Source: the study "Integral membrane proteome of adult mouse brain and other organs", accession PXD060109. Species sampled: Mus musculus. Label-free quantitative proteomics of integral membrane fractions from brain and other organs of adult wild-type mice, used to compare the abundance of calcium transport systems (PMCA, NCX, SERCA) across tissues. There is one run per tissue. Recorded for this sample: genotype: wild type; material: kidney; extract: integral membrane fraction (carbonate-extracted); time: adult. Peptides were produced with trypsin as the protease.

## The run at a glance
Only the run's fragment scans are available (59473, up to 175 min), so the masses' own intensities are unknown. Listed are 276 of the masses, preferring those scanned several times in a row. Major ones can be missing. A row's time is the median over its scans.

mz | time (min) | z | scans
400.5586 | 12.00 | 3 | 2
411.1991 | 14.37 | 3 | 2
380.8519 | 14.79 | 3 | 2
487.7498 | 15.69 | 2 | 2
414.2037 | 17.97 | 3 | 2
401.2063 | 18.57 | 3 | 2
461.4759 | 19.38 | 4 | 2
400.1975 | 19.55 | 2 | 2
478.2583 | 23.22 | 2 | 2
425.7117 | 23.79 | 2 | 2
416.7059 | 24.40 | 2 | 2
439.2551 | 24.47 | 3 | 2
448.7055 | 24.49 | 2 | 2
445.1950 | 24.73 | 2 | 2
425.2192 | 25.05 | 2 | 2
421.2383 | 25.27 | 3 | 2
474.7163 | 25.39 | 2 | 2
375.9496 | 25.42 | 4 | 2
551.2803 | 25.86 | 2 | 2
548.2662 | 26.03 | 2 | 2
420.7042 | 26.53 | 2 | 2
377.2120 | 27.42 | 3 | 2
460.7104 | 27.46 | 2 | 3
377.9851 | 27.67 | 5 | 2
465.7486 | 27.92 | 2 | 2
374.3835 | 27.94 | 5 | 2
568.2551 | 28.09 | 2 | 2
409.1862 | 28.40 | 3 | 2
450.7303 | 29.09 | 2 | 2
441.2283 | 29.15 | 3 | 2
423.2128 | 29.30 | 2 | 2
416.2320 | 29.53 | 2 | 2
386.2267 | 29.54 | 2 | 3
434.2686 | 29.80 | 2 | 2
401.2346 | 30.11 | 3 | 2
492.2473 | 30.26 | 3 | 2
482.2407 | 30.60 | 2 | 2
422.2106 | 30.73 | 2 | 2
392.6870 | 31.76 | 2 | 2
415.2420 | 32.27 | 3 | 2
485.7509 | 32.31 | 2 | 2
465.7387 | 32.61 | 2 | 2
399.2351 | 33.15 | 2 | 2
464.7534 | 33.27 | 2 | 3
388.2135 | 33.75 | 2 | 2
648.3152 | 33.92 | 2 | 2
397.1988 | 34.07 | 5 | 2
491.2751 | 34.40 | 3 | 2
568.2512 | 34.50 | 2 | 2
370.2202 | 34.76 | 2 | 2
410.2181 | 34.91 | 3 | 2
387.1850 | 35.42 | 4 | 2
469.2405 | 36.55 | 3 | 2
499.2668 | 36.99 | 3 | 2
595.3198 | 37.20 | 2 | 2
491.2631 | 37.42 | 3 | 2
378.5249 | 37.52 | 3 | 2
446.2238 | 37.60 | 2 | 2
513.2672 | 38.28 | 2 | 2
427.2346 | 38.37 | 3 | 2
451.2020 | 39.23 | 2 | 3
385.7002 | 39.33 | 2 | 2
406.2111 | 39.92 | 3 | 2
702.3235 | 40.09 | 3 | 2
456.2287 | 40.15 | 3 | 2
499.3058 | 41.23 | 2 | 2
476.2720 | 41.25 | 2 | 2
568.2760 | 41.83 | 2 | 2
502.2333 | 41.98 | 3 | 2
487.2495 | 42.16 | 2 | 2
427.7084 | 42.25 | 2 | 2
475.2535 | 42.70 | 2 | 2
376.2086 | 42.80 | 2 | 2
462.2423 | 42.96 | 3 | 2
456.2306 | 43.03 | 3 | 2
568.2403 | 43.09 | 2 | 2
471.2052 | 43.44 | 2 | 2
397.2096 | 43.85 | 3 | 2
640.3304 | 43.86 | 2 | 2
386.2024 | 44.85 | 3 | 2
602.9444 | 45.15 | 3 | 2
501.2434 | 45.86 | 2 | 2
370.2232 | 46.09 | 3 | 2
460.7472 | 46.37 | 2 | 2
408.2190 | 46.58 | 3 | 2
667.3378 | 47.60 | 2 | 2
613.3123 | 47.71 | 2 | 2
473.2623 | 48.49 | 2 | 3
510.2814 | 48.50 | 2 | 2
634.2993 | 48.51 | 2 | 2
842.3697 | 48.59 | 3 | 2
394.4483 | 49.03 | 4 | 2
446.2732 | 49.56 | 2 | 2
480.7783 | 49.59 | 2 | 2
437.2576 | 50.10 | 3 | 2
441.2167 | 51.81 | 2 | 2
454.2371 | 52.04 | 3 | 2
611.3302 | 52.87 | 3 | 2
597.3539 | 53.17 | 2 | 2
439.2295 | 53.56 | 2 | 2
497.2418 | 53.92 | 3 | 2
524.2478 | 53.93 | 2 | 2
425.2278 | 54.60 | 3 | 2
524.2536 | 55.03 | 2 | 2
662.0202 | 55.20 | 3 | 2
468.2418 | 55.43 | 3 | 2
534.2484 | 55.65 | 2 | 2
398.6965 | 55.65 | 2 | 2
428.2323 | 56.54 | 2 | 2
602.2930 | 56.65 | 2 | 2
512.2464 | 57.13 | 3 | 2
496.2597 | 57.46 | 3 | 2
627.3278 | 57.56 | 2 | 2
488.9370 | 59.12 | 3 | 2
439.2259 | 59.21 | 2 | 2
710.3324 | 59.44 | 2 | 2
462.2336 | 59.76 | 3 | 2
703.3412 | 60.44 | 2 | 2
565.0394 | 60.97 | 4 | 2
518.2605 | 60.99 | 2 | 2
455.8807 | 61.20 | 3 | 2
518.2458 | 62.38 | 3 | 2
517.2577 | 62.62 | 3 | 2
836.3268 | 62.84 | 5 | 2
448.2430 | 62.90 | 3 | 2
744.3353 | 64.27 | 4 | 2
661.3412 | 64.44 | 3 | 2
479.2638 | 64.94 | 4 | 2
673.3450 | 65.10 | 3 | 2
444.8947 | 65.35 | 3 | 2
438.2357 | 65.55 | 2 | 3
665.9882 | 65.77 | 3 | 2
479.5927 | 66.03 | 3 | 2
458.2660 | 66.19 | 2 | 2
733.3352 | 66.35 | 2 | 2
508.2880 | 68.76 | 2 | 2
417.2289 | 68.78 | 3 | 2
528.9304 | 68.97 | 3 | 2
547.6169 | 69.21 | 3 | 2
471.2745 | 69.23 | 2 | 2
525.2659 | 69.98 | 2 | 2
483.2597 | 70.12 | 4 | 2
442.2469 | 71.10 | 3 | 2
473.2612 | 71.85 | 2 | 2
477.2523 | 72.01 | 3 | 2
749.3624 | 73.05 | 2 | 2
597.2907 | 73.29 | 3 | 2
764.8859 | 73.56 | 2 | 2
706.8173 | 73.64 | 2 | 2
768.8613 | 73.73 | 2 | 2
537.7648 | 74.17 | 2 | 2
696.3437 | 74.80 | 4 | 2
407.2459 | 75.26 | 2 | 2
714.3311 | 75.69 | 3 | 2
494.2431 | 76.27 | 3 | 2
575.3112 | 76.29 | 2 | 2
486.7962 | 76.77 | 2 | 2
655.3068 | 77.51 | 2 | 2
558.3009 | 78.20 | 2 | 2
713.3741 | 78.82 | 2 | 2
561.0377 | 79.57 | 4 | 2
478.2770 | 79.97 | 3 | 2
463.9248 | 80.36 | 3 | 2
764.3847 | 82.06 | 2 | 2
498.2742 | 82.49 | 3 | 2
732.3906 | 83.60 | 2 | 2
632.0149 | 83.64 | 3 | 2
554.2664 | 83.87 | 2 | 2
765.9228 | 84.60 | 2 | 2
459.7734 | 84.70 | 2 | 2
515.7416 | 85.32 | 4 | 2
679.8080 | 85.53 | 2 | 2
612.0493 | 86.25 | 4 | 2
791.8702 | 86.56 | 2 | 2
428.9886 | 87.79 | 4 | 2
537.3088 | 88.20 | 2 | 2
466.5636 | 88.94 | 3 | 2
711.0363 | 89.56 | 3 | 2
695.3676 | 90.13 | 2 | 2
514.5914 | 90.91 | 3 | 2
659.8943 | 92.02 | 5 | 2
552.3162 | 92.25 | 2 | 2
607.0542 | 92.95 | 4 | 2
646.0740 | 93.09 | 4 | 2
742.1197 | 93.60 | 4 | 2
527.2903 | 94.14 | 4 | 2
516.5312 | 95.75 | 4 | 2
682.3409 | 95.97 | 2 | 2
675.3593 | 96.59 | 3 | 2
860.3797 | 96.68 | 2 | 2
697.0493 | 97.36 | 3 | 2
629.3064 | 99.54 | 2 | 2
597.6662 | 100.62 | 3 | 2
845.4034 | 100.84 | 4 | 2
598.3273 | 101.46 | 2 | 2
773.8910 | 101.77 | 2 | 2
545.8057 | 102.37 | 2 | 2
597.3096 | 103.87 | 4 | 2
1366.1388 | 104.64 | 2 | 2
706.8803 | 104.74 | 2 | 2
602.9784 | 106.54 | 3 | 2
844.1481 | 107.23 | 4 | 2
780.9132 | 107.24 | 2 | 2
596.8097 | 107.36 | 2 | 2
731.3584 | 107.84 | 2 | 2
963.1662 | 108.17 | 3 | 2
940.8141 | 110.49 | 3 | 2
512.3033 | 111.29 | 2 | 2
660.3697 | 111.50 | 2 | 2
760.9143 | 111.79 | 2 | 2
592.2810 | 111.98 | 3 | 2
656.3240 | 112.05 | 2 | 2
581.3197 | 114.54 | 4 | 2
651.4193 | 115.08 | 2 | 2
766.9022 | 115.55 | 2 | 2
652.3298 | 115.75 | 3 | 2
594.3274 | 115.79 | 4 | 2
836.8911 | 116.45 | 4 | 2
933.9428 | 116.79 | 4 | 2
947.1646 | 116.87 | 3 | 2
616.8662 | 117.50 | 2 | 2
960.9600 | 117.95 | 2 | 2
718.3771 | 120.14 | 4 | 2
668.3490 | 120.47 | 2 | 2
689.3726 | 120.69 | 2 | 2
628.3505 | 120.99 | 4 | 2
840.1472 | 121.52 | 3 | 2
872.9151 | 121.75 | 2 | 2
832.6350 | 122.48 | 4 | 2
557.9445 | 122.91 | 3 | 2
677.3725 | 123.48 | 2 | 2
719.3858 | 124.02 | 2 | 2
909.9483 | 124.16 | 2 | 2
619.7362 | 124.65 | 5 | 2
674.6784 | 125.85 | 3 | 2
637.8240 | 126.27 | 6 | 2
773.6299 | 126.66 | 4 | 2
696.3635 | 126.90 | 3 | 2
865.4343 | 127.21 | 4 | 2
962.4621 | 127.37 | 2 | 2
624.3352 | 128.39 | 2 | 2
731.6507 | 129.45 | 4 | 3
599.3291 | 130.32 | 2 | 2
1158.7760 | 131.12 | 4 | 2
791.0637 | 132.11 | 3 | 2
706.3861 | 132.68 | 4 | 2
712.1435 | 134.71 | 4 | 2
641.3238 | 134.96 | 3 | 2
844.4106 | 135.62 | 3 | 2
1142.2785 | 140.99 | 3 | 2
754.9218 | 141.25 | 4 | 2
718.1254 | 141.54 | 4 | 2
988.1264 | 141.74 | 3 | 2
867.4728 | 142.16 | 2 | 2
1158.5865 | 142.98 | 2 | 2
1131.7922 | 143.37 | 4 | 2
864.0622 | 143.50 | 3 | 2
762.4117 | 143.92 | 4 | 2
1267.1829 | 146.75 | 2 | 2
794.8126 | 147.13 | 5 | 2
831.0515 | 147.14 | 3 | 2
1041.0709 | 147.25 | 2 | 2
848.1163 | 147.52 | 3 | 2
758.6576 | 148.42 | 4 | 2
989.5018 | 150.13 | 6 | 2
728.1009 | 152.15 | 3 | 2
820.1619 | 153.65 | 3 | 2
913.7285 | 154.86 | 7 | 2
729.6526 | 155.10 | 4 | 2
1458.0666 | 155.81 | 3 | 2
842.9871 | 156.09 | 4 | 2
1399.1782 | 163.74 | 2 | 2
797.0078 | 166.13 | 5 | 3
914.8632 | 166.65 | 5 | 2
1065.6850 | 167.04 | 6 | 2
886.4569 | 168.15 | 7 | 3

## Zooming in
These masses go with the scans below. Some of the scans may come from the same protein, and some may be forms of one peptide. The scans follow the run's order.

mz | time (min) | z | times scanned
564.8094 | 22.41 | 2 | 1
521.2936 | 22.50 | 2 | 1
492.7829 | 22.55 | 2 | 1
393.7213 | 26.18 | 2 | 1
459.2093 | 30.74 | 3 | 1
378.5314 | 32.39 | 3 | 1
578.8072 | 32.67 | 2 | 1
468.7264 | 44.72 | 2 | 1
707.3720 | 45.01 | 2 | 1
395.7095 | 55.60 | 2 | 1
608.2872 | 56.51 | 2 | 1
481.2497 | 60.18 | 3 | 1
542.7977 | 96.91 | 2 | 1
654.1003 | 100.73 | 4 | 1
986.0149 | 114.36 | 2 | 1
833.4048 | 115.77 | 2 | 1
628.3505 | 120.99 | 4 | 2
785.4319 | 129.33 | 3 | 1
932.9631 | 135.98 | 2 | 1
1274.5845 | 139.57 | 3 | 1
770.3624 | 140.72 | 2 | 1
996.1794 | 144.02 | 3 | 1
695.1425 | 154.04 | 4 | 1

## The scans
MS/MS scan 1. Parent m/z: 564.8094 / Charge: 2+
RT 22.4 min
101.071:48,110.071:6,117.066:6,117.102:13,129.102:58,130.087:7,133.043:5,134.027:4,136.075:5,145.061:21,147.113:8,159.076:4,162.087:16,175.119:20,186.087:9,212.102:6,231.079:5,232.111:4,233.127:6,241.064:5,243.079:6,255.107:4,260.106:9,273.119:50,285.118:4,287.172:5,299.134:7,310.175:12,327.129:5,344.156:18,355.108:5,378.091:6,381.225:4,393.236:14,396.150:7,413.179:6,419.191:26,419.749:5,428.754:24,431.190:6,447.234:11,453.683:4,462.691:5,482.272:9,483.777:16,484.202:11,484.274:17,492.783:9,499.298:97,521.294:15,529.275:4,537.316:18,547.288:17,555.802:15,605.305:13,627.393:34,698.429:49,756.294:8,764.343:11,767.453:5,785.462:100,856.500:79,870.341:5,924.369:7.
Peptide matches:
- SGQASAKPNLR - very high
Source protein: Peroxisomal bifunctional enzyme (Ehhadh, Q9DBM2)
Fragment assignments: 785.462: y(7) | 499.298: y(4) | 856.500: y(8) | 273.119: b(3) | 698.429: y(6) | 101.071: immonium Q | 627.393: y(5) | 428.754: y(8)++ | 145.061: b(2) | 175.119: y(1) | 344.156: b(4) | 484.274: y(9)-NH3++ | 483.777: y(9)-H2O++ | 521.294: y(10)++ | 555.802: precursor-H2O++ | 393.236: y(7)++ | 186.087: int GQ | 492.783: y(9)++ | 482.272: y(4)-NH3 | 413.179: b(5)-H2O | 431.190: b(5) | 117.066: a(2) | 212.102: int PN | 327.129: b(4)-NH3 | 287.172: int SAK | 767.453: y(7)-H2O | 419.749: y(8)-H2O++ | 255.107: b(3)-H2O | 159.076: int AS

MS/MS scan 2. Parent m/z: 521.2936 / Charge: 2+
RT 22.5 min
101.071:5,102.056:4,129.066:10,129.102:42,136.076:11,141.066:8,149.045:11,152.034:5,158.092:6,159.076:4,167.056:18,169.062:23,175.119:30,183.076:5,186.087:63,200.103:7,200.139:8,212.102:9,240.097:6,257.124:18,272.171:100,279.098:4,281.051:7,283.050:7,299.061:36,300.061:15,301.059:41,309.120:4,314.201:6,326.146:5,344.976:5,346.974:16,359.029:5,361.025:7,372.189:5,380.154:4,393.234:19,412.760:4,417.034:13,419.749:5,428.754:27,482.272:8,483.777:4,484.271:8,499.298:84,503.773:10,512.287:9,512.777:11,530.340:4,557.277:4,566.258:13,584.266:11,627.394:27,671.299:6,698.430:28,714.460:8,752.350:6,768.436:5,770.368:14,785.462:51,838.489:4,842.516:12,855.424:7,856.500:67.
Against scan 1, this peptide measures about 87.03 Da lighter. Recurring here: that scan's y(1), y(4), y(5), y(6), y(7), y(7)++, y(8) and y(8)++. Shifted by that mass: that scan's b(3) to 186.087 (b(2) here), b(4) to 257.124 (b(3) here).
Peptide matches:
- GQASAKPNLR - very high
Source protein: Peroxisomal bifunctional enzyme (Ehhadh, Q9DBM2)
Fragment assignments: 499.298: y(4) | 856.500: y(8) | 186.087: b(2) | 785.462: y(7) | 175.119: y(1) | 698.430: y(6) | 428.754: y(8)++ | 627.394: y(5) | 169.062: b(2)-NH3 | 393.234: y(7)++ | 257.124: b(3) | 512.777: precursor-NH3++ | 212.102: int PN | 512.287: precursor-H2O++ | 141.066: int AS-H2O | 484.271: y(9)-NH3++ | 482.272: y(4)-NH3 | 200.139: int AK | 200.103: int QA | 240.097: b(3)-NH3 | 314.201: y(5)++ | 158.092: a(2) | 419.749: y(8)-H2O++ | 768.436: y(7)-NH3 | 101.071: immonium Q | 326.146: b(4)-H2O | 483.777: y(9)-H2O++ | 159.076: int AS | 838.489: y(8)-H2O

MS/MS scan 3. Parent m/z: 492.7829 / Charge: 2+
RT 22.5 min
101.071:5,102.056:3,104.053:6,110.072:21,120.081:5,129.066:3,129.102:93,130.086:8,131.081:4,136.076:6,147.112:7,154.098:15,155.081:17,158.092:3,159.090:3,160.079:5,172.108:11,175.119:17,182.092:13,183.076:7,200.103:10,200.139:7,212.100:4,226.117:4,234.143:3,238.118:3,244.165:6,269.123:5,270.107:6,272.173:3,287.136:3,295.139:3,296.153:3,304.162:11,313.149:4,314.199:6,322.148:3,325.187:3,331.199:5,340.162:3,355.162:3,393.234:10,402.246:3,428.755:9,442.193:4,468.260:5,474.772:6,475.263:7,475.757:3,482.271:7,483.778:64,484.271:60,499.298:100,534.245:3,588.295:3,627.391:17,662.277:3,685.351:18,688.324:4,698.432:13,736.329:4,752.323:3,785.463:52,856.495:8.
Relative to scan 2, the neutral mass is about 57.02 Da lighter. The peaks in common include scan 2's y(4), y(5), y(5)++, y(6), y(7), y(7)++, y(8) and y(8)++. Shifted by that mass: scan 2's b(3) to 200.103 (b(2) here).
Peptide matches:
- QASAKPNLR - very high
Source protein: Peroxisomal bifunctional enzyme (Ehhadh, Q9DBM2)
Fragment assignments: 499.298: y(4) | 483.778: precursor-H2O++ | 484.271: precursor-NH3++ | 785.463: y(7) | 175.119: y(1) | 627.391: y(5) | 182.092: b(2)-H2O | 698.432: y(6) | 172.108: a(2) | 393.234: y(7)++ | 200.103: b(2) | 428.755: y(8)++ | 856.495: y(8) | 183.076: b(2)-NH3 | 482.271: y(4)-NH3 | 200.139: int AK | 270.107: b(3)-NH3 | 314.199: y(5)++ | 468.260: b(5)-H2O | 101.071: a(1) | 269.123: b(3)-H2O | 158.092: y(1)-NH3 | 340.162: b(4)-H2O | 287.136: b(3) | 402.246: y(3) | 325.187: int PNL

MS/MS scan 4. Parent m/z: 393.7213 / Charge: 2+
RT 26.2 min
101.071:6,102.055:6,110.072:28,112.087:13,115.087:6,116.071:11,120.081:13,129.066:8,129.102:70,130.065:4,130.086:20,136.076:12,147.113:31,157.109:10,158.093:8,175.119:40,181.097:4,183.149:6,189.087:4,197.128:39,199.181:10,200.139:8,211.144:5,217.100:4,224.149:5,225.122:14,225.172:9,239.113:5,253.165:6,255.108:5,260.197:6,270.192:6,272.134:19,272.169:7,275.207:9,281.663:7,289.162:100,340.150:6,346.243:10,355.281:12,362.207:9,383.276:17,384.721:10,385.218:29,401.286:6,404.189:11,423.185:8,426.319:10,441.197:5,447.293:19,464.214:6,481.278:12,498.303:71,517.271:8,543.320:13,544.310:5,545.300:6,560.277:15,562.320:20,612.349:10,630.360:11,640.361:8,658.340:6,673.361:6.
Peptide matches:
- [Gln->pyro-Glu]-QLDTAKK - very high
Source protein: Peroxisomal bifunctional enzyme (Ehhadh, Q9DBM2)
Fragment assignments: 129.102: y(1)-H2O | 197.128: a(2) | 147.113: y(1) | 562.320: y(5) | 130.086: y(1)-NH3 | 447.293: y(4) | 225.122: b(2) | 384.721: precursor-H2O++ | 346.243: y(3) | 275.207: y(2) | 423.185: b(4)-H2O | 281.663: y(5)++ | 340.150: b(3) | 545.300: y(5)-NH3 | 101.071: immonium Q | 441.197: b(4) | 224.149: y(4)++ | 544.310: y(5)-H2O

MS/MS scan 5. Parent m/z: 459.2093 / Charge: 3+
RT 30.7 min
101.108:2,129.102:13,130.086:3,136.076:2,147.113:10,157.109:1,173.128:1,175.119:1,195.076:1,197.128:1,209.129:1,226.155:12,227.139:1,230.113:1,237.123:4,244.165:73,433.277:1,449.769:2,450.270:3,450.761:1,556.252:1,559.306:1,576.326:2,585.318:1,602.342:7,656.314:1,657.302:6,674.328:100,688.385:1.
Peptide matches:
- TYGQNDHTHFR - low
Source protein: Metal cation symporter ZIP8 (Slc39a8, Q91W10), if the peptide is right
Fragment assignments: 237.123: a(2) | 136.076: immonium Y | 556.252: y(9)++ | 175.119: y(1) | 157.109: y(1)-H2O

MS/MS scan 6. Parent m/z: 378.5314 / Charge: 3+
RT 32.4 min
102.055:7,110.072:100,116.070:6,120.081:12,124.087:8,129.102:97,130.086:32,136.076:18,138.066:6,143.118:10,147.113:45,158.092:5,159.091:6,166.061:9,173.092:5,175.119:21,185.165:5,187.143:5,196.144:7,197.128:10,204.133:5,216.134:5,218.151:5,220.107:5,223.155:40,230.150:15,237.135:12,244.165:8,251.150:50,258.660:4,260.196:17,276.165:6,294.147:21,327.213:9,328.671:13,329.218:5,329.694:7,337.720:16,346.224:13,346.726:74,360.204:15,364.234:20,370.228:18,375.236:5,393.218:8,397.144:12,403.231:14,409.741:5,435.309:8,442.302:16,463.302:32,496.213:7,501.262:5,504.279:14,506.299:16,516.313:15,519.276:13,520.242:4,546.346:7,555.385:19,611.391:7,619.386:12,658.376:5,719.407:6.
Peptide matches:
- EDAVSKEVTR - high
Source protein: Translocon-associated protein subunit gamma (Ssr3, Q9DCF9)
Fragment assignments: 175.119: y(1) | 360.204: y(6)++ | 504.279: y(4) | 102.055: a(1) | 276.165: y(2) | 719.407: y(6) | 375.236: y(3) | 158.092: y(1)-NH3 | 409.741: y(7)++

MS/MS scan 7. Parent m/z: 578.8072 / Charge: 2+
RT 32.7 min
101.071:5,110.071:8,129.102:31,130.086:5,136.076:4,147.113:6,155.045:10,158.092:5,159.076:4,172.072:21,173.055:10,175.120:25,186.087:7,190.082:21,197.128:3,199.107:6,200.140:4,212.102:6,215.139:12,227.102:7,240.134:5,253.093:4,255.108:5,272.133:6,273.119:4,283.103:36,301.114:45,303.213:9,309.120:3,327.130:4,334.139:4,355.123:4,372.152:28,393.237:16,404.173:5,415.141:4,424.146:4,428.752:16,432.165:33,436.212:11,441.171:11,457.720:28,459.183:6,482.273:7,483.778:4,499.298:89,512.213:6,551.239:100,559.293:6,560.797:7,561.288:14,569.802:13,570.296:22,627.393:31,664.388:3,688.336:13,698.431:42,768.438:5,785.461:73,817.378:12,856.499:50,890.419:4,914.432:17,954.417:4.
Relative to scan 1, this peptide measures about 28.00 Da heavier. Shared peaks include that scan's y(1), y(4), y(5), y(6), y(7), y(7)++, y(8) and y(8)++. Shifted by that mass: that scan's b(2) to 173.055, b(3) to 301.114, b(4) to 372.152, b(5) to 459.183.
Peptide matches:
- [Formyl]-SGQASAKPNLR - high
Source protein: Peroxisomal bifunctional enzyme (Ehhadh, Q9DBM2)
Fragment assignments: 499.298: y(4) | 785.461: y(7) | 856.499: y(8) | 301.114: b(3) | 698.431: y(6) | 283.103: b(3)-H2O | 627.393: y(5) | 372.152: b(4) | 175.120: y(1) | 570.296: precursor-NH3++ | 428.752: y(8)++ | 393.237: y(7)++ | 569.802: precursor-H2O++ | 441.171: b(5)-H2O | 173.055: b(2) | 155.045: b(2)-H2O | 186.087: int GQ | 482.273: y(4)-NH3 | 512.213: b(6)-H2O | 459.183: b(5) | 212.102: int PN | 101.071: immonium Q | 158.092: y(1)-NH3 | 768.438: y(7)-NH3 | 159.076: int AS | 273.119: a(3) | 355.123: b(4)-NH3 | 483.778: y(9)-H2O++ | 200.140: int AK

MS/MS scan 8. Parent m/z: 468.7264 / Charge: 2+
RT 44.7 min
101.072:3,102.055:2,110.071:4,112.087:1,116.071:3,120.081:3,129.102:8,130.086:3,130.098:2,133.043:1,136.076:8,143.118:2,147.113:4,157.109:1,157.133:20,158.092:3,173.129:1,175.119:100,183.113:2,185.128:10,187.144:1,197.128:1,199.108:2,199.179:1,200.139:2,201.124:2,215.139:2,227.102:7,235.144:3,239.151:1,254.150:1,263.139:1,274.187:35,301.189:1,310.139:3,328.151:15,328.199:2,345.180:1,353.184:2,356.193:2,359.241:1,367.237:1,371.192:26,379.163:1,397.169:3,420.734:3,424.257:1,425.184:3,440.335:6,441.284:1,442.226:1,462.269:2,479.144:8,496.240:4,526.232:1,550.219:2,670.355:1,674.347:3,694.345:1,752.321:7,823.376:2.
Peptide matches:
- LAPETC[Trioxidation]VR - high
Source protein: Peroxisomal bifunctional enzyme (Ehhadh, Q9DBM2)
Fragment assignments: 175.119: y(1) | 274.187: y(2) | 157.133: a(2) | 328.151: int PET | 185.128: b(2) | 479.144: int PETC[Trioxidation] | 752.321: y(6) | 227.102: int PE | 158.092: y(1)-NH3 | 310.139: int PET-H2O | 425.184: y(3) | 823.376: y(7) | 199.108: int PE-CO | 102.055: immonium E | 526.232: y(4) | 157.109: y(1)-H2O | 112.087: immonium R-NH3

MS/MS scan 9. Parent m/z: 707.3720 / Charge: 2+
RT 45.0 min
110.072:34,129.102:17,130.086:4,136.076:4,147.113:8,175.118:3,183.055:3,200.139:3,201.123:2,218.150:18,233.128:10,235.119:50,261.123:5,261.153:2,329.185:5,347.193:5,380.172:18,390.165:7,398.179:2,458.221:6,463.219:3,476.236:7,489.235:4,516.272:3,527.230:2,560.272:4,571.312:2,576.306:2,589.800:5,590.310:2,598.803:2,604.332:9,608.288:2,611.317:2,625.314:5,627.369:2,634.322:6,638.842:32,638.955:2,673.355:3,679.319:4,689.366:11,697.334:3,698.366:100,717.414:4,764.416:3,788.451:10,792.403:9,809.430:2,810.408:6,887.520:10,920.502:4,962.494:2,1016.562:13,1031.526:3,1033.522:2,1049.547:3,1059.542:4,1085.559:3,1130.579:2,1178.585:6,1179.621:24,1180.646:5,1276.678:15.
Peptide matches:
- HPYEVAIKEEAK - very high
Source protein: Peroxisomal bifunctional enzyme (Ehhadh, Q9DBM2)
Fragment assignments: 698.366: precursor-H2O++ | 235.119: b(2) | 110.072: immonium H | 638.842: y(11)++ | 1179.621: y(10) | 218.150: y(2) | 380.172: b(3)-H2O | 129.102: y(1)-H2O | 1276.678: y(11) | 1016.562: y(9) | 788.451: y(7) | 887.520: y(8) | 233.128: int PY-CO | 604.332: y(5) | 792.403: b(7)-H2O | 147.113: y(1) | 390.165: int PYE | 476.236: y(4) | 810.408: b(7) | 634.322: b(11)++ | 458.221: y(4)-H2O | 1178.585: b(10)-H2O | 625.314: b(11)-H2O++ | 329.185: y(3)-H2O | 261.123: int PY | 589.800: b(10)-H2O++ | 347.193: y(3) | 130.086: y(1)-NH3 | 560.272: int PYEVA | 920.502: b(8)-H2O | 717.414: y(6) | 679.319: b(6)-H2O | 136.076: immonium Y | 489.235: int PYEV | 697.334: b(6) | 673.355: int PYEVAI | 1049.547: b(9)-H2O | 463.219: int YEVA | 200.139: y(2)-H2O | 398.179: b(3) | 598.803: b(10)++ | 590.310: y(10)++ | 201.123: y(2)-NH3 | 608.288: b(5)-H2O | 527.230: b(4)

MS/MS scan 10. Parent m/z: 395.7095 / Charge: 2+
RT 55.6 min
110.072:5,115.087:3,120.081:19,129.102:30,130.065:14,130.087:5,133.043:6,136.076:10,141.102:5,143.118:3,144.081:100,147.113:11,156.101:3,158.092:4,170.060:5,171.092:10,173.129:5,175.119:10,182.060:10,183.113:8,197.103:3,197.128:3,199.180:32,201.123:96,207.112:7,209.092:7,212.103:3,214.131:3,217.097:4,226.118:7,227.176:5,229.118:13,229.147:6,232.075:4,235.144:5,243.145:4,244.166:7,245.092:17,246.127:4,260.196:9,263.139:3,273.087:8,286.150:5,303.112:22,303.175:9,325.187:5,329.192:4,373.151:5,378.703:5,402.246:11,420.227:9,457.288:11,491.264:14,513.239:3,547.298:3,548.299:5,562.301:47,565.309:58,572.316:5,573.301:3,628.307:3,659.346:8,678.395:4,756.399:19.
Peptide matches:
- DLAAC[Carbamidomethyl]IK - high
Source protein: Isocitrate dehydrogenase [NADP] cytoplasmic (Idh1, O88844)
Fragment assignments: 201.123: a(2) | 562.301: y(5) | 129.102: y(1)-H2O | 303.112: int AAC[Carbamidomethyl] | 491.264: y(4) | 229.118: b(2) | 147.113: y(1) | 260.196: y(2) | 420.227: y(3) | 133.043: immonium C(cam) | 130.087: y(1)-NH3
Probable second peptide in the scan: LIYVAGR, charge 2, m/z 396.24; its peaks: 175.119: y(1) | 227.176: b(2) | 303.175: y(3) | 402.246: y(4) | 565.309: y(5) | 678.395: y(6)

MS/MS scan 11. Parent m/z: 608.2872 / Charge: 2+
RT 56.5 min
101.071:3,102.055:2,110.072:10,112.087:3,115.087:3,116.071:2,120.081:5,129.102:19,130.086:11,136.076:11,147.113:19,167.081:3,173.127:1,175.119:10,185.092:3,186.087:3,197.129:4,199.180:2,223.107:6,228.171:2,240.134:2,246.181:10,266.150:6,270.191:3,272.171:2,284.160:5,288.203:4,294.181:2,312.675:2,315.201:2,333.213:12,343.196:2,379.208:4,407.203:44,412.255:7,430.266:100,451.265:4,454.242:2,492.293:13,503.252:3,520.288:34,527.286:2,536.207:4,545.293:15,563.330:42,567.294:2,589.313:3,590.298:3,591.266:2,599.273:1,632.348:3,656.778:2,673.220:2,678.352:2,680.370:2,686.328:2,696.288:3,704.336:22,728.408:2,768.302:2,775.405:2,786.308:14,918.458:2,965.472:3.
Peptide matches:
- SYRLC[Trioxidation]DPSVK - high
Source protein: Mitochondrial amidoxime reducing component 2 (Mtarc2, Q922Q1)
Fragment assignments: 430.266: y(4) | 407.203: b(3) | 520.288: b(4) | 147.113: y(1) | 129.102: y(1)-H2O | 545.293: y(5) | 786.308: b(6) | 492.293: a(4) | 333.213: y(3) | 130.086: y(1)-NH3 | 136.076: immonium Y | 246.181: y(2) | 412.255: y(4)-H2O | 266.150: int PSV-H2O | 223.107: a(2) | 284.160: int PSV | 379.208: a(3) | 185.092: int PS | 696.288: y(6) | 112.087: immonium R-NH3 | 167.081: int PS-H2O | 965.472: y(8) | 270.191: int RL | 768.302: b(6)-H2O | 527.286: y(5)-H2O | 228.171: y(2)-H2O | 315.201: y(3)-H2O

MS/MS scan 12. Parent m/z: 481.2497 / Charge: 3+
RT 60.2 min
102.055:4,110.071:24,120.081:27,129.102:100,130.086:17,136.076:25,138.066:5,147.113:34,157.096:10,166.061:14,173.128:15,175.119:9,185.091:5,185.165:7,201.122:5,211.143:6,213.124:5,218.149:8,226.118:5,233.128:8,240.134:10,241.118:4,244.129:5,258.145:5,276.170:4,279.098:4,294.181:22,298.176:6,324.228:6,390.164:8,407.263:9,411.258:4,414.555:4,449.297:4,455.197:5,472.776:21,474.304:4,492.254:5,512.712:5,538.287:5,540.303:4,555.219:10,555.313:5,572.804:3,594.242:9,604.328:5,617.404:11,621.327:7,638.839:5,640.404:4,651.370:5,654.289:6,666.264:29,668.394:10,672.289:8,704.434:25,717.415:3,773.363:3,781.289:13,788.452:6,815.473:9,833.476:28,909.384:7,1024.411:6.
Compared with scan 9, this peptide measures about 28.00 Da heavier. Recurring here: that scan's y(1), y(2), y(5), y(6), y(7) and y(11)++. Moved by the same mass: that scan's b(4) to 555.219.
Peptide matches:
- [Formyl]-HPYEVAIKEEAK - high
Source protein: Peroxisomal bifunctional enzyme (Ehhadh, Q9DBM2)
Fragment assignments: 129.102: y(1)-H2O | 147.113: y(1) | 136.076: immonium Y | 110.071: immonium H | 130.086: y(1)-NH3 | 166.061: b(1) | 555.219: b(4) | 218.149: y(2) | 390.164: int PYE | 654.289: b(5) | 788.452: y(7) | 604.328: y(5) | 201.122: y(2)-NH3 | 638.839: y(11)++ | 138.066: a(1) | 102.055: immonium E | 717.415: y(6)

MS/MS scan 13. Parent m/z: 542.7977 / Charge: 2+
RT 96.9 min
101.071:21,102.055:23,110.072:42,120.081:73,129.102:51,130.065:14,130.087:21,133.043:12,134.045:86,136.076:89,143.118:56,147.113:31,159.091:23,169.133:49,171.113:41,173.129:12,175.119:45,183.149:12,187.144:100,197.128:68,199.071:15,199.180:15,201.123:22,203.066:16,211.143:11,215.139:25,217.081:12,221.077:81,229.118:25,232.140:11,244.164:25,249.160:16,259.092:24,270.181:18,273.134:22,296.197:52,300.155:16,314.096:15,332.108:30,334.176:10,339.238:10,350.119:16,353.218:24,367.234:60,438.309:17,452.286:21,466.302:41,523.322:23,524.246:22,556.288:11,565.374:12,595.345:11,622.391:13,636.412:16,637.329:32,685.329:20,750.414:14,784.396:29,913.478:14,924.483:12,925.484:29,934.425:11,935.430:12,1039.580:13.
Peptide matches:
- VGIPVVAVESD - very high
Source protein: Peroxisomal bifunctional enzyme (Ehhadh, Q9DBM2)
Fragment assignments: 134.045: y(1) | 221.077: y(2) | 367.234: b(4) | 296.197: int PVV | 129.102: a(2) | 466.302: b(5) | 332.108: y(3)-H2O | 102.055: immonium E | 270.181: b(3) | 438.309: a(5) | 300.155: int AVE | 636.412: b(7) | 350.119: y(3) | 203.066: y(2)-H2O | 565.374: b(6) | 595.345: int PVVAVE | 339.238: a(4)

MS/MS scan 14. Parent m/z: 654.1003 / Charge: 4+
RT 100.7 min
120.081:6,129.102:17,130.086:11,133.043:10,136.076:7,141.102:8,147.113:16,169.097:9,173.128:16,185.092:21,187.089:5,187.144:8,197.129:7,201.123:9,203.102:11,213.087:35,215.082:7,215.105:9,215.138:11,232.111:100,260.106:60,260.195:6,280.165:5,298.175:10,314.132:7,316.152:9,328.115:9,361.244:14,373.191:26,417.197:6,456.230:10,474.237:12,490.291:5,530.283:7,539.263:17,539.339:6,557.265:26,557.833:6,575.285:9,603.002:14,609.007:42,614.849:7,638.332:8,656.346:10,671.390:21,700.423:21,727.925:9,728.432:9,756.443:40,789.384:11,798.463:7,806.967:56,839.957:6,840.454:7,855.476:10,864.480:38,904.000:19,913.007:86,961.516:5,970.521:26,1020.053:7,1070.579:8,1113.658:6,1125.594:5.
Peptide matches:
- C[Carbamidomethyl]VLTTVDPDTGIIDRKEPLETLK - very high
Source protein: Mitochondrial amidoxime reducing component 2 (Mtarc2, Q922Q1)
Fragment assignments: 232.111: a(2) | 913.007: y(16)++ | 260.106: b(2) | 806.967: y(14)++ | 609.007: y(16)+++ | 756.443: y(13)++ | 864.480: y(15)++ | 213.087: int DP | 373.191: b(3) | 970.521: y(17)++ | 700.423: y(6) | 671.390: y(11)++ | 185.092: int DP-CO | 904.000: y(16)-H2O++ | 129.102: y(1)-H2O | 173.128: int TV-CO | 147.113: y(1) | 361.244: y(3) | 474.237: b(4) | 130.086: y(1)-NH3 | 215.138: int LT | 203.102: int TT | 789.384: b(7) | 133.043: a(1) | 855.476: y(15)-H2O++ | 456.230: b(4)-H2O | 656.346: b(6)-H2O | 728.432: y(12)++ M+1 | 575.285: b(5) | 201.123: int TV | 328.115: int DPD | 316.152: int TVD | 727.925: y(12)++ | 1070.579: y(19)++ | 187.144: int LT-CO | 1020.053: y(18)++ | 197.129: int LT-H2O | 614.849: y(10)++ | 314.132: int PDT | 417.197: int TTVD | 260.195: y(2) | 1113.658: y(9) | 490.291: y(4) | 961.516: y(17)-H2O++

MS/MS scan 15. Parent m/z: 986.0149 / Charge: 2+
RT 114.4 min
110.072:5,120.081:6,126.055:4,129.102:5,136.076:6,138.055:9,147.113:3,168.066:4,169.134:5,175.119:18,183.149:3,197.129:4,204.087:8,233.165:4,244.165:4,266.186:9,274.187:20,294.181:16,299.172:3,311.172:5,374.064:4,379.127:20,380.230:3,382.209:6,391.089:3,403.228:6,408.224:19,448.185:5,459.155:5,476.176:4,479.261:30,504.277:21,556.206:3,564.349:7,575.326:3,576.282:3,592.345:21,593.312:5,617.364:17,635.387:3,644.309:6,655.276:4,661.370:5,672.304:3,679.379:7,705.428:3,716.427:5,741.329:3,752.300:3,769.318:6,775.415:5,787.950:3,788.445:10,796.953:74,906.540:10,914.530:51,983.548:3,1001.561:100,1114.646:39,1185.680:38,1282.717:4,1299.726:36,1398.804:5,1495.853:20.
Peptide matches:
- LC[Trioxidation]NPPVNAISPTVITEVR - high
Source protein: Peroxisomal bifunctional enzyme (Ehhadh, Q9DBM2)
Fragment assignments: 1001.561: y(9) | 796.953: y(15)++ | 914.530: y(8) | 1114.646: y(10) | 1185.680: y(11) | 1299.726: y(12) | 479.261: int PPVNA | 592.345: int PPVNAI | 504.277: y(4) | 274.187: y(2) | 379.127: b(3) | 1495.853: y(14) | 408.224: int NPPV | 175.119: y(1) | 617.364: y(5) | 294.181: int PPV | 788.445: y(15)-NH3++ | 644.309: a(6) | 769.318: b(7)-NH3 | 403.228: y(3) | 382.209: int PVNA | 459.155: b(4)-NH3 | 169.134: int PV-CO | 1398.804: y(13) | 448.185: a(4) | 716.427: y(6) | 311.172: int PVN | 476.176: b(4) | 197.129: int PV | 655.276: b(6)-NH3 | 787.950: y(15)-H2O++ | 983.548: y(9)-H2O | 672.304: b(6) | 556.206: b(5)-NH3 | 299.172: int NAI

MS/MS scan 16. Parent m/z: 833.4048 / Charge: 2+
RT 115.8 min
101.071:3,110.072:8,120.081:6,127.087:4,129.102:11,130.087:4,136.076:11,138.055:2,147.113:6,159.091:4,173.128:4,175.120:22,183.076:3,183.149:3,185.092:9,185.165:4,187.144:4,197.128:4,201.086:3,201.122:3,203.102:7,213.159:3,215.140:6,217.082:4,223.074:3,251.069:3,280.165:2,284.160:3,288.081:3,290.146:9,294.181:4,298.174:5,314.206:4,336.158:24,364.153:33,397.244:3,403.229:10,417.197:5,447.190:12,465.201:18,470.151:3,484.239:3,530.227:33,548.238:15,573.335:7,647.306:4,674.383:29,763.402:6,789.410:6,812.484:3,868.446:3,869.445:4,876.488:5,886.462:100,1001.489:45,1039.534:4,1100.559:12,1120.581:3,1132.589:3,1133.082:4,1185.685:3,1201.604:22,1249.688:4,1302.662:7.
Peptide matches:
- C[Trioxidation]VLTTVDPDTGIIDR - high
Source protein: Mitochondrial amidoxime reducing component 2 (Mtarc2, Q922Q1)
Fragment assignments: 886.462: y(8) | 1001.489: y(9) | 364.153: b(3) | 674.383: y(6) | 336.158: a(3) | 175.120: y(1) | 1201.604: y(11) | 465.201: b(4) | 548.238: b(5)-H2O | 447.190: b(4)-H2O | 1100.559: y(10) | 403.229: y(3) | 185.092: int TT-H2O | 290.146: y(2) | 573.335: y(5) | 203.102: int TT | 1302.662: y(12) | 215.140: int LT | 789.410: y(7) | 417.197: int TTVD | 217.082: int DT | 187.144: int LT-CO | 173.128: int TV-CO | 647.306: b(6)-H2O | 197.128: int LT-H2O | 185.165: int VL-CO | 314.206: int VLT | 869.445: y(8)-H2O M+1 | 223.074: a(2) | 213.159: int VL | 251.069: b(2) | 868.446: y(8)-H2O | 484.239: int PDTGI | 201.122: int TV

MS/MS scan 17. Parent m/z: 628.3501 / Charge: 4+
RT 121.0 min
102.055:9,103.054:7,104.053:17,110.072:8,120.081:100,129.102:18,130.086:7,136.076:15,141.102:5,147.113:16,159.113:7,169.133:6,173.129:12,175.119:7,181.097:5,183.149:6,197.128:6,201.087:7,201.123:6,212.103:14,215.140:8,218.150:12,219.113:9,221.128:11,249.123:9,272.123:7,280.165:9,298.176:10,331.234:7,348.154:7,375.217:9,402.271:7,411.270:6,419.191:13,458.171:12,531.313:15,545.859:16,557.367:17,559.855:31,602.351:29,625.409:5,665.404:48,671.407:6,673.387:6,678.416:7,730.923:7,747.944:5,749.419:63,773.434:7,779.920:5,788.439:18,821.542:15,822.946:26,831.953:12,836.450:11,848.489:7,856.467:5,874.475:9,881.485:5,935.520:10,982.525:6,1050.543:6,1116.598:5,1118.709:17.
Peptide matches:
- RILNKPVPSLPNMDSVFAEAIAK - very high
Source protein: Peroxisomal bifunctional enzyme (Ehhadh, Q9DBM2)
Fragment assignments: 120.081: immonium F | 749.419: y(7) | 665.404: b(12)++ | 559.855: b(10)++ | 602.351: y(6) | 822.946: b(15)-H2O++ | 129.102: y(1)-H2O | 788.439: b(14)++ | 1118.709: b(10) | 104.053: immonium M | 147.113: y(1) | 821.542: b(7) | 531.313: y(5) | 212.103: int PN | 419.191: int FAEA | 458.171: int PNMD | 831.953: b(15)++ | 218.150: y(2) | 935.520: y(9) | 298.176: int PSL | 280.165: int PSL-H2O | 219.113: int FA | 375.217: y(7)++ | 102.055: immonium E | 402.271: y(4) | 130.086: y(1)-NH3 | 331.234: y(3) | 272.123: int AEA | 730.923: b(13)++ | 848.489: y(8) | 201.087: int AE | 348.154: int FAE | 1050.543: y(10) | 411.270: b(7)++ | 201.123: y(2)-NH3 | 197.128: int PV | 169.133: int PV-CO | 625.409: b(5) | 779.920: b(14)-NH3++ | 881.485: b(16)++

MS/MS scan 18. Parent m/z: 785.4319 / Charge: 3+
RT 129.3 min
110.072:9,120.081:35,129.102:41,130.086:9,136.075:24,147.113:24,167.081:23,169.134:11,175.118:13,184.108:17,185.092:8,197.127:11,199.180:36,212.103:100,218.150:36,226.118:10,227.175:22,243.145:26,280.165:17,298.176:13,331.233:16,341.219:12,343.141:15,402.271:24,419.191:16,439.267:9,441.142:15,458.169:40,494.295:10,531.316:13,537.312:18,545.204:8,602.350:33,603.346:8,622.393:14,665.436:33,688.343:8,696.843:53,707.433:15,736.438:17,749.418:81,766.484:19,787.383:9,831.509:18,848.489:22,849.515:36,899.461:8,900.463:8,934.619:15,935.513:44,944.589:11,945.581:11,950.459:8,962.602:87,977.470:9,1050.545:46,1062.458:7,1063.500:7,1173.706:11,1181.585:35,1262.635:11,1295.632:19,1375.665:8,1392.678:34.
Relative to scan 17, the neutral mass is about 156.10 Da lighter. The peaks in common include that scan's y(3), y(4), y(5), y(6), y(7), y(8), y(9) and y(10). Moved by the same mass: scan 17's b(7) to 665.436 (b(6) here), b(10) to 962.602 (b(9) here).
Peptide matches:
- ILNKPVPSLPNMDSVFAEAIAK - very high
Source protein: Peroxisomal bifunctional enzyme (Ehhadh, Q9DBM2)
Fragment assignments: 212.103: int PN | 962.602: b(9) | 749.418: y(7) | 696.843: y(13)++ | 1050.545: y(10) | 935.513: y(9) | 129.102: y(1)-H2O | 458.169: int PNMD | 218.150: y(2) | 849.515: b(8) | 199.180: a(2) | 120.081: immonium F | 1181.585: y(11) | 1392.678: y(13) | 602.350: y(6) | 665.436: b(6) | 243.145: int NK | 402.271: y(4) | 147.113: y(1) | 167.081: int PS-H2O | 848.489: y(8) | 227.175: b(2) | 1295.632: y(12) | 831.509: b(8)-H2O | 280.165: int PSL-H2O | 184.108: int PN-CO | 419.191: int FAEA | 331.233: y(3) | 343.141: int PNM | 531.316: y(5) | 298.176: int PSL | 341.219: b(3) | 1173.706: b(11) | 197.127: int PV | 945.581: b(9)-NH3 | 944.589: b(9)-H2O | 169.134: int PV-CO | 494.295: int PVPSL | 439.267: int NKPV | 130.086: y(1)-NH3 | 1375.665: y(13)-NH3 | 185.092: int PS | 545.204: int PNMDS

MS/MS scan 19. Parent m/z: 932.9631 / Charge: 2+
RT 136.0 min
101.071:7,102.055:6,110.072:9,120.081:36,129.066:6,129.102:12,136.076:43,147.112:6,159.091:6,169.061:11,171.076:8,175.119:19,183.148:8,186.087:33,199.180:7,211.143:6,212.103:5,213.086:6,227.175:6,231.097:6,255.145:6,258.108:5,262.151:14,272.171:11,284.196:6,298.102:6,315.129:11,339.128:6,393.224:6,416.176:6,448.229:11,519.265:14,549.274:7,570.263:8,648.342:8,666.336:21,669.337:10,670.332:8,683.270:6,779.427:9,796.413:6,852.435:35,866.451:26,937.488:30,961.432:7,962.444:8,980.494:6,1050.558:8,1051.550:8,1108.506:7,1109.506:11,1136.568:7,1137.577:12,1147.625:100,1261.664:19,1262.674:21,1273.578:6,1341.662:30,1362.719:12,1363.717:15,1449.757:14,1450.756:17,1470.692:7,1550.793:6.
Peptide matches:
- GQETSTNPIASIFAWSR - very high
Source protein: Isocitrate dehydrogenase [NADP] cytoplasmic (Idh1, O88844)
Fragment assignments: 1147.625: y(10) | 120.081: immonium F | 186.087: b(2) | 937.488: y(8) | 866.451: y(7) | 666.336: y(5) | 1262.674: y(11) M+1 | 175.119: y(1) | 1261.664: y(11) | 1450.756: y(13) M+1 | 1363.717: y(12) M+1 | 1449.757: y(13) | 262.151: y(2) | 519.265: y(4) | 1362.719: y(12) | 169.061: b(2)-NH3 | 448.229: y(3) | 315.129: b(3) | 779.427: y(6) | 1050.558: y(9) | 183.148: int PI-CO | 101.071: immonium Q | 231.097: int ET | 213.086: int ET-H2O | 159.091: immonium W | 102.055: immonium E | 416.176: b(4) | 211.143: int PI | 1550.793: y(14) | 298.102: b(3)-NH3 | 258.108: int QE | 212.103: int NP
Probable second peptide in the scan: FGDIHVYEFYASTEGNIGFVNYPR, charge 3, m/z 932.44; its peaks: 272.171: y(2) | 549.274: y(4) | 570.263: b(5) | 648.342: y(5) | 669.337: b(6) | 852.435: y(7) | 1108.506: b(9)

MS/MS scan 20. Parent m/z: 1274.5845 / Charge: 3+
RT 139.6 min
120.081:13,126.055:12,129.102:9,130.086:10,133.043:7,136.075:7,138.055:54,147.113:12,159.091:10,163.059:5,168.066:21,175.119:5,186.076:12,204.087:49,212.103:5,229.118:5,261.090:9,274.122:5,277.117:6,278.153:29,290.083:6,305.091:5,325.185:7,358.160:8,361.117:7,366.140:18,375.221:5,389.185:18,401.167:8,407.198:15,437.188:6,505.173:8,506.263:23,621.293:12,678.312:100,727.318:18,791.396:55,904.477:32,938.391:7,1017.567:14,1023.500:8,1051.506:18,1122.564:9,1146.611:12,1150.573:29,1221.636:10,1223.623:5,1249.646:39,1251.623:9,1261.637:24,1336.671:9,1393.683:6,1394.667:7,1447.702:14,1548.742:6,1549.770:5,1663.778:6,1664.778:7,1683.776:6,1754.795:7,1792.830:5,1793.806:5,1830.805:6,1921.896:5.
Peptide matches:
- MEYFRPNIVVSGC[Carbamidomethyl]EAFEEDTWDELLIGDVEMK - very high
Source protein: Mitochondrial amidoxime reducing component 2 (Mtarc2, Q922Q1)
Fragment assignments: 678.312: y(6) | 791.396: y(7) | 1249.646: b(10) | 904.477: y(8) | 1150.573: b(9) | 278.153: y(2) | 1261.637: y(11) | 506.263: y(4) | 727.318: b(5) | 1051.506: b(8) | 389.185: y(3)-H2O | 407.198: y(3) | 1017.567: y(9) | 1447.702: y(12) | 120.081: immonium F | 147.113: y(1) | 621.293: y(5) | 1146.611: y(10) | 130.086: y(1)-NH3 | 1221.636: a(10) | 159.091: immonium W | 261.090: b(2) | 1336.671: b(11) | 129.102: y(1)-H2O | 401.167: int GDVE | 358.160: int DEL | 325.185: int PNI | 361.117: int C[Carbamidomethyl]EA | 1664.778: b(14)-H2O | 133.043: immonium C(cam) | 136.075: immonium Y | 290.083: int C[Carbamidomethyl]E | 1663.778: y(14) | 1393.683: b(12) | 277.117: int FE | 1548.742: y(13) | 212.103: int PN | 1792.830: y(15) | 305.091: int SGC[Carbamidomethyl] | 229.118: int VE | 1921.896: y(16)

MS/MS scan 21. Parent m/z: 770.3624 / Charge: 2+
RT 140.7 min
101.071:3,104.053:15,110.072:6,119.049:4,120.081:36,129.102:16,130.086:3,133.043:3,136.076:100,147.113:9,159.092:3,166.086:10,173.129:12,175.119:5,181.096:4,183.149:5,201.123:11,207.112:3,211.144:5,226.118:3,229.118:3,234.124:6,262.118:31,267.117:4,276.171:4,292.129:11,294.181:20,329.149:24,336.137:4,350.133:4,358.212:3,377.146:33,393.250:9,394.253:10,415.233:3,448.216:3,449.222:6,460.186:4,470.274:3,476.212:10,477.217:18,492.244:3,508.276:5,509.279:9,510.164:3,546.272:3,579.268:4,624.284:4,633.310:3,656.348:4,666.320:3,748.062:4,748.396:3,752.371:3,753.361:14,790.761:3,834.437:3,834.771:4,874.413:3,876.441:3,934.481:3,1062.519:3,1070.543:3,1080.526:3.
Peptide matches:
- SIYQSSPLFGMYF - very high
Source protein: Mitochondrial amidoxime reducing component 2 (Mtarc2, Q922Q1)
Fragment assignments: 136.076: immonium Y | 120.081: immonium F | 329.149: y(2) | 104.053: immonium M | 173.129: a(2) | 292.129: int YQ | 201.123: b(2) | 166.086: y(1) | 449.222: int LFGM | 211.144: int PL | 183.149: int PL-CO | 336.137: int FGM | 460.186: y(3) | 579.268: b(5) | 101.071: immonium Q | 1062.519: b(10)-H2O | 1080.526: b(10) | 415.233: int PLFG | 874.413: y(7) | 358.212: int PLF | 876.441: b(8) | 666.320: b(6) | 546.272: int PLFGM | 492.244: b(4)

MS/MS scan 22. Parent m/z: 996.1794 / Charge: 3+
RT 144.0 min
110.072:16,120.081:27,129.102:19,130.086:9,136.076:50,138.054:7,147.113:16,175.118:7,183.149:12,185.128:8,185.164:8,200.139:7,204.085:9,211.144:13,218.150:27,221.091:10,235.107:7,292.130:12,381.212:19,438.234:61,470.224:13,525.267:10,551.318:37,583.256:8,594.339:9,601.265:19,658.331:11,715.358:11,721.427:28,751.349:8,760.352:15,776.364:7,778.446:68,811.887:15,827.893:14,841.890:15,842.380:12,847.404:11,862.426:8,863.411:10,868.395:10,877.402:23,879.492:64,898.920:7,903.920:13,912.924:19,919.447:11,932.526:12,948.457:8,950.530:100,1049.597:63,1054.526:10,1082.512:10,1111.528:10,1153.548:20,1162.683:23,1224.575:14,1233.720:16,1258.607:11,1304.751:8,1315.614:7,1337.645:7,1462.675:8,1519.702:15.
Peptide matches:
- DSGPLMPLHYFGFGYAALVATGGIIGYAK - very high
Source protein: Transmembrane protein 14C (Tmem14c, Q9CQN6)
Fragment assignments: 950.530: y(10) | 778.446: y(8) | 879.492: y(9) | 1049.597: y(11) | 438.234: y(4) | 136.076: immonium Y | 551.318: y(5) | 721.427: y(7) | 218.150: y(2) | 120.081: immonium F | 1162.683: y(12) | 877.402: b(16)++ | 381.212: y(3) | 129.102: y(1)-H2O | 601.265: b(6) | 912.924: b(17)++ | 110.072: immonium H | 1233.720: y(13) | 147.113: y(1) | 760.352: b(14)++ | 841.890: b(15)++ | 1519.702: b(14) | 211.144: int PL | 470.224: b(5) | 903.920: b(17)-H2O++ | 932.526: y(10)-H2O | 183.149: int PL-CO | 292.130: int GYA | 715.358: int PLHYFG | 658.331: int PLHYF | 868.395: b(16)-H2O++ | 1054.526: b(20)++ | 1111.528: b(10) | 221.091: int GY | 130.086: y(1)-NH3 | 185.128: int AL | 751.349: b(14)-H2O++ | 583.256: b(6)-H2O | 1462.675: b(13) | 948.457: b(9) | 1304.751: y(14) | 1315.614: b(12) | 235.107: int YA | 200.139: y(2)-H2O

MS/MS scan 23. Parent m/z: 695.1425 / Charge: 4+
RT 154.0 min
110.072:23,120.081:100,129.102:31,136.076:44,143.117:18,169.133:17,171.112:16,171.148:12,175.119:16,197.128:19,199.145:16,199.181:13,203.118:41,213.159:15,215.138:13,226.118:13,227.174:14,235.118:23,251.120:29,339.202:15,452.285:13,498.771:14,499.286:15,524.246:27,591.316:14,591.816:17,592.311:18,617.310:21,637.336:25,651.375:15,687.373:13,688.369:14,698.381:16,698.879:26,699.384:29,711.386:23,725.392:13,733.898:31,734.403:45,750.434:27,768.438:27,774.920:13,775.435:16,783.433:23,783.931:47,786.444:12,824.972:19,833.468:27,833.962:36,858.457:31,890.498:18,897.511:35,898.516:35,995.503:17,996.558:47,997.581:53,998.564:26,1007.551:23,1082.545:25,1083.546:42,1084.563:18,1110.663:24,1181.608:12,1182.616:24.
Peptide matches:
- FMPAGLIAGASLLMVAKVGISLLSSPHP - high
Source protein: Transmembrane protein 14C (Tmem14c, Q9CQN6)
Fragment assignments: 120.081: immonium F | 858.457: b(9) | 251.120: a(2) | 524.246: y(5) | 768.438: y(15)++ | 637.336: y(6) | 235.118: y(2)-H2O | 1007.551: y(10) | 783.433: b(8)-H2O | 110.072: immonium H | 617.310: b(6) | 824.972: y(16)++ | 339.202: int PAGL | 226.118: int PAG | 452.285: int PAGLI
Probable second peptide in the scan: VPIPTELFVIVVATIVSHFGQLHTR, charge 4, m/z 694.15; its peaks: 175.119: y(1) | 197.128: b(2) | 711.386: y(6) | 750.434: b(7) | 897.511: b(8) | 1082.545: y(9)

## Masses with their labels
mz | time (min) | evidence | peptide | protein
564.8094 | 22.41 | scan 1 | SGQASAKPNLR | Ehhadh
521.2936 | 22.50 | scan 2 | GQASAKPNLR | Ehhadh
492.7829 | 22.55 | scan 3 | QASAKPNLR | Ehhadh
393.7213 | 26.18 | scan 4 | [Gln->pyro-Glu]-QLDTAKK | Ehhadh
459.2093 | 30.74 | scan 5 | TYGQNDHTHFR (uncertain) | Slc39a8, if the peptide is right
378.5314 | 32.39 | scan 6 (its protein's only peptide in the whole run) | EDAVSKEVTR | Ssr3 (rests on one peptide)
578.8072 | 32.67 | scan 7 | [Formyl]-SGQASAKPNLR | Ehhadh
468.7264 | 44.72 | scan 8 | LAPETC[Trioxidation]VR | Ehhadh
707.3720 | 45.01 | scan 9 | HPYEVAIKEEAK | Ehhadh
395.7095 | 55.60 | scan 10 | DLAAC[Carbamidomethyl]IK | Idh1
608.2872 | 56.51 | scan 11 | SYRLC[Trioxidation]DPSVK | Mtarc2
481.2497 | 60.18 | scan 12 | [Formyl]-HPYEVAIKEEAK | Ehhadh
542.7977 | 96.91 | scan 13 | VGIPVVAVESD | Ehhadh
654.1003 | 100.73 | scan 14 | C[Carbamidomethyl]VLTTVDPDTGIIDRKEPLETLK | Mtarc2
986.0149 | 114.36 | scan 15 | LC[Trioxidation]NPPVNAISPTVITEVR | Ehhadh
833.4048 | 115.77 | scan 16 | C[Trioxidation]VLTTVDPDTGIIDR | Mtarc2
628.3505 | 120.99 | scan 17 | RILNKPVPSLPNMDSVFAEAIAK | Ehhadh
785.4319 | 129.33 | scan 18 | ILNKPVPSLPNMDSVFAEAIAK | Ehhadh
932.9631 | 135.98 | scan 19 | GQETSTNPIASIFAWSR | Idh1
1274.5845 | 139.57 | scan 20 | MEYFRPNIVVSGC[Carbamidomethyl]EAFEEDTWDELLIGDVEMK | Mtarc2
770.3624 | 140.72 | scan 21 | SIYQSSPLFGMYF | Mtarc2
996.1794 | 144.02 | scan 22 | DSGPLMPLHYFGFGYAALVATGGIIGYAK | Tmem14c
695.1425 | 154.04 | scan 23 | FMPAGLIAGASLLMVAKVGISLLSSPHP | Tmem14c

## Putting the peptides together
- Scans 1, 2, 3, 4, 7, 8, 9, 12, 13, 15, 17 and 18: 10 peptides of Peroxisomal bifunctional enzyme (Ehhadh, Q9DBM2). These scans cover residues 16-33, 195-217, 226-233, 241-252, 317-327, 330-336 and 349-359 of its 718 residues.
- Scans 10 and 19: 2 peptides of Isocitrate dehydrogenase [NADP] cytoplasmic (Idh1, O88844). These scans cover residues 322-338 and 375-381 of its 414 residues.
- Scans 11, 14, 16, 20 and 21: 5 peptides of Mitochondrial amidoxime reducing component 2 (Mtarc2, Q922Q1). These scans cover residues 235-266 and 274-319 of its 338 residues.
- Scans 22 and 23: 2 peptides of Transmembrane protein 14C (Tmem14c, Q9CQN6). These scans cover residues 4-32 and 87-114 of its 114 residues.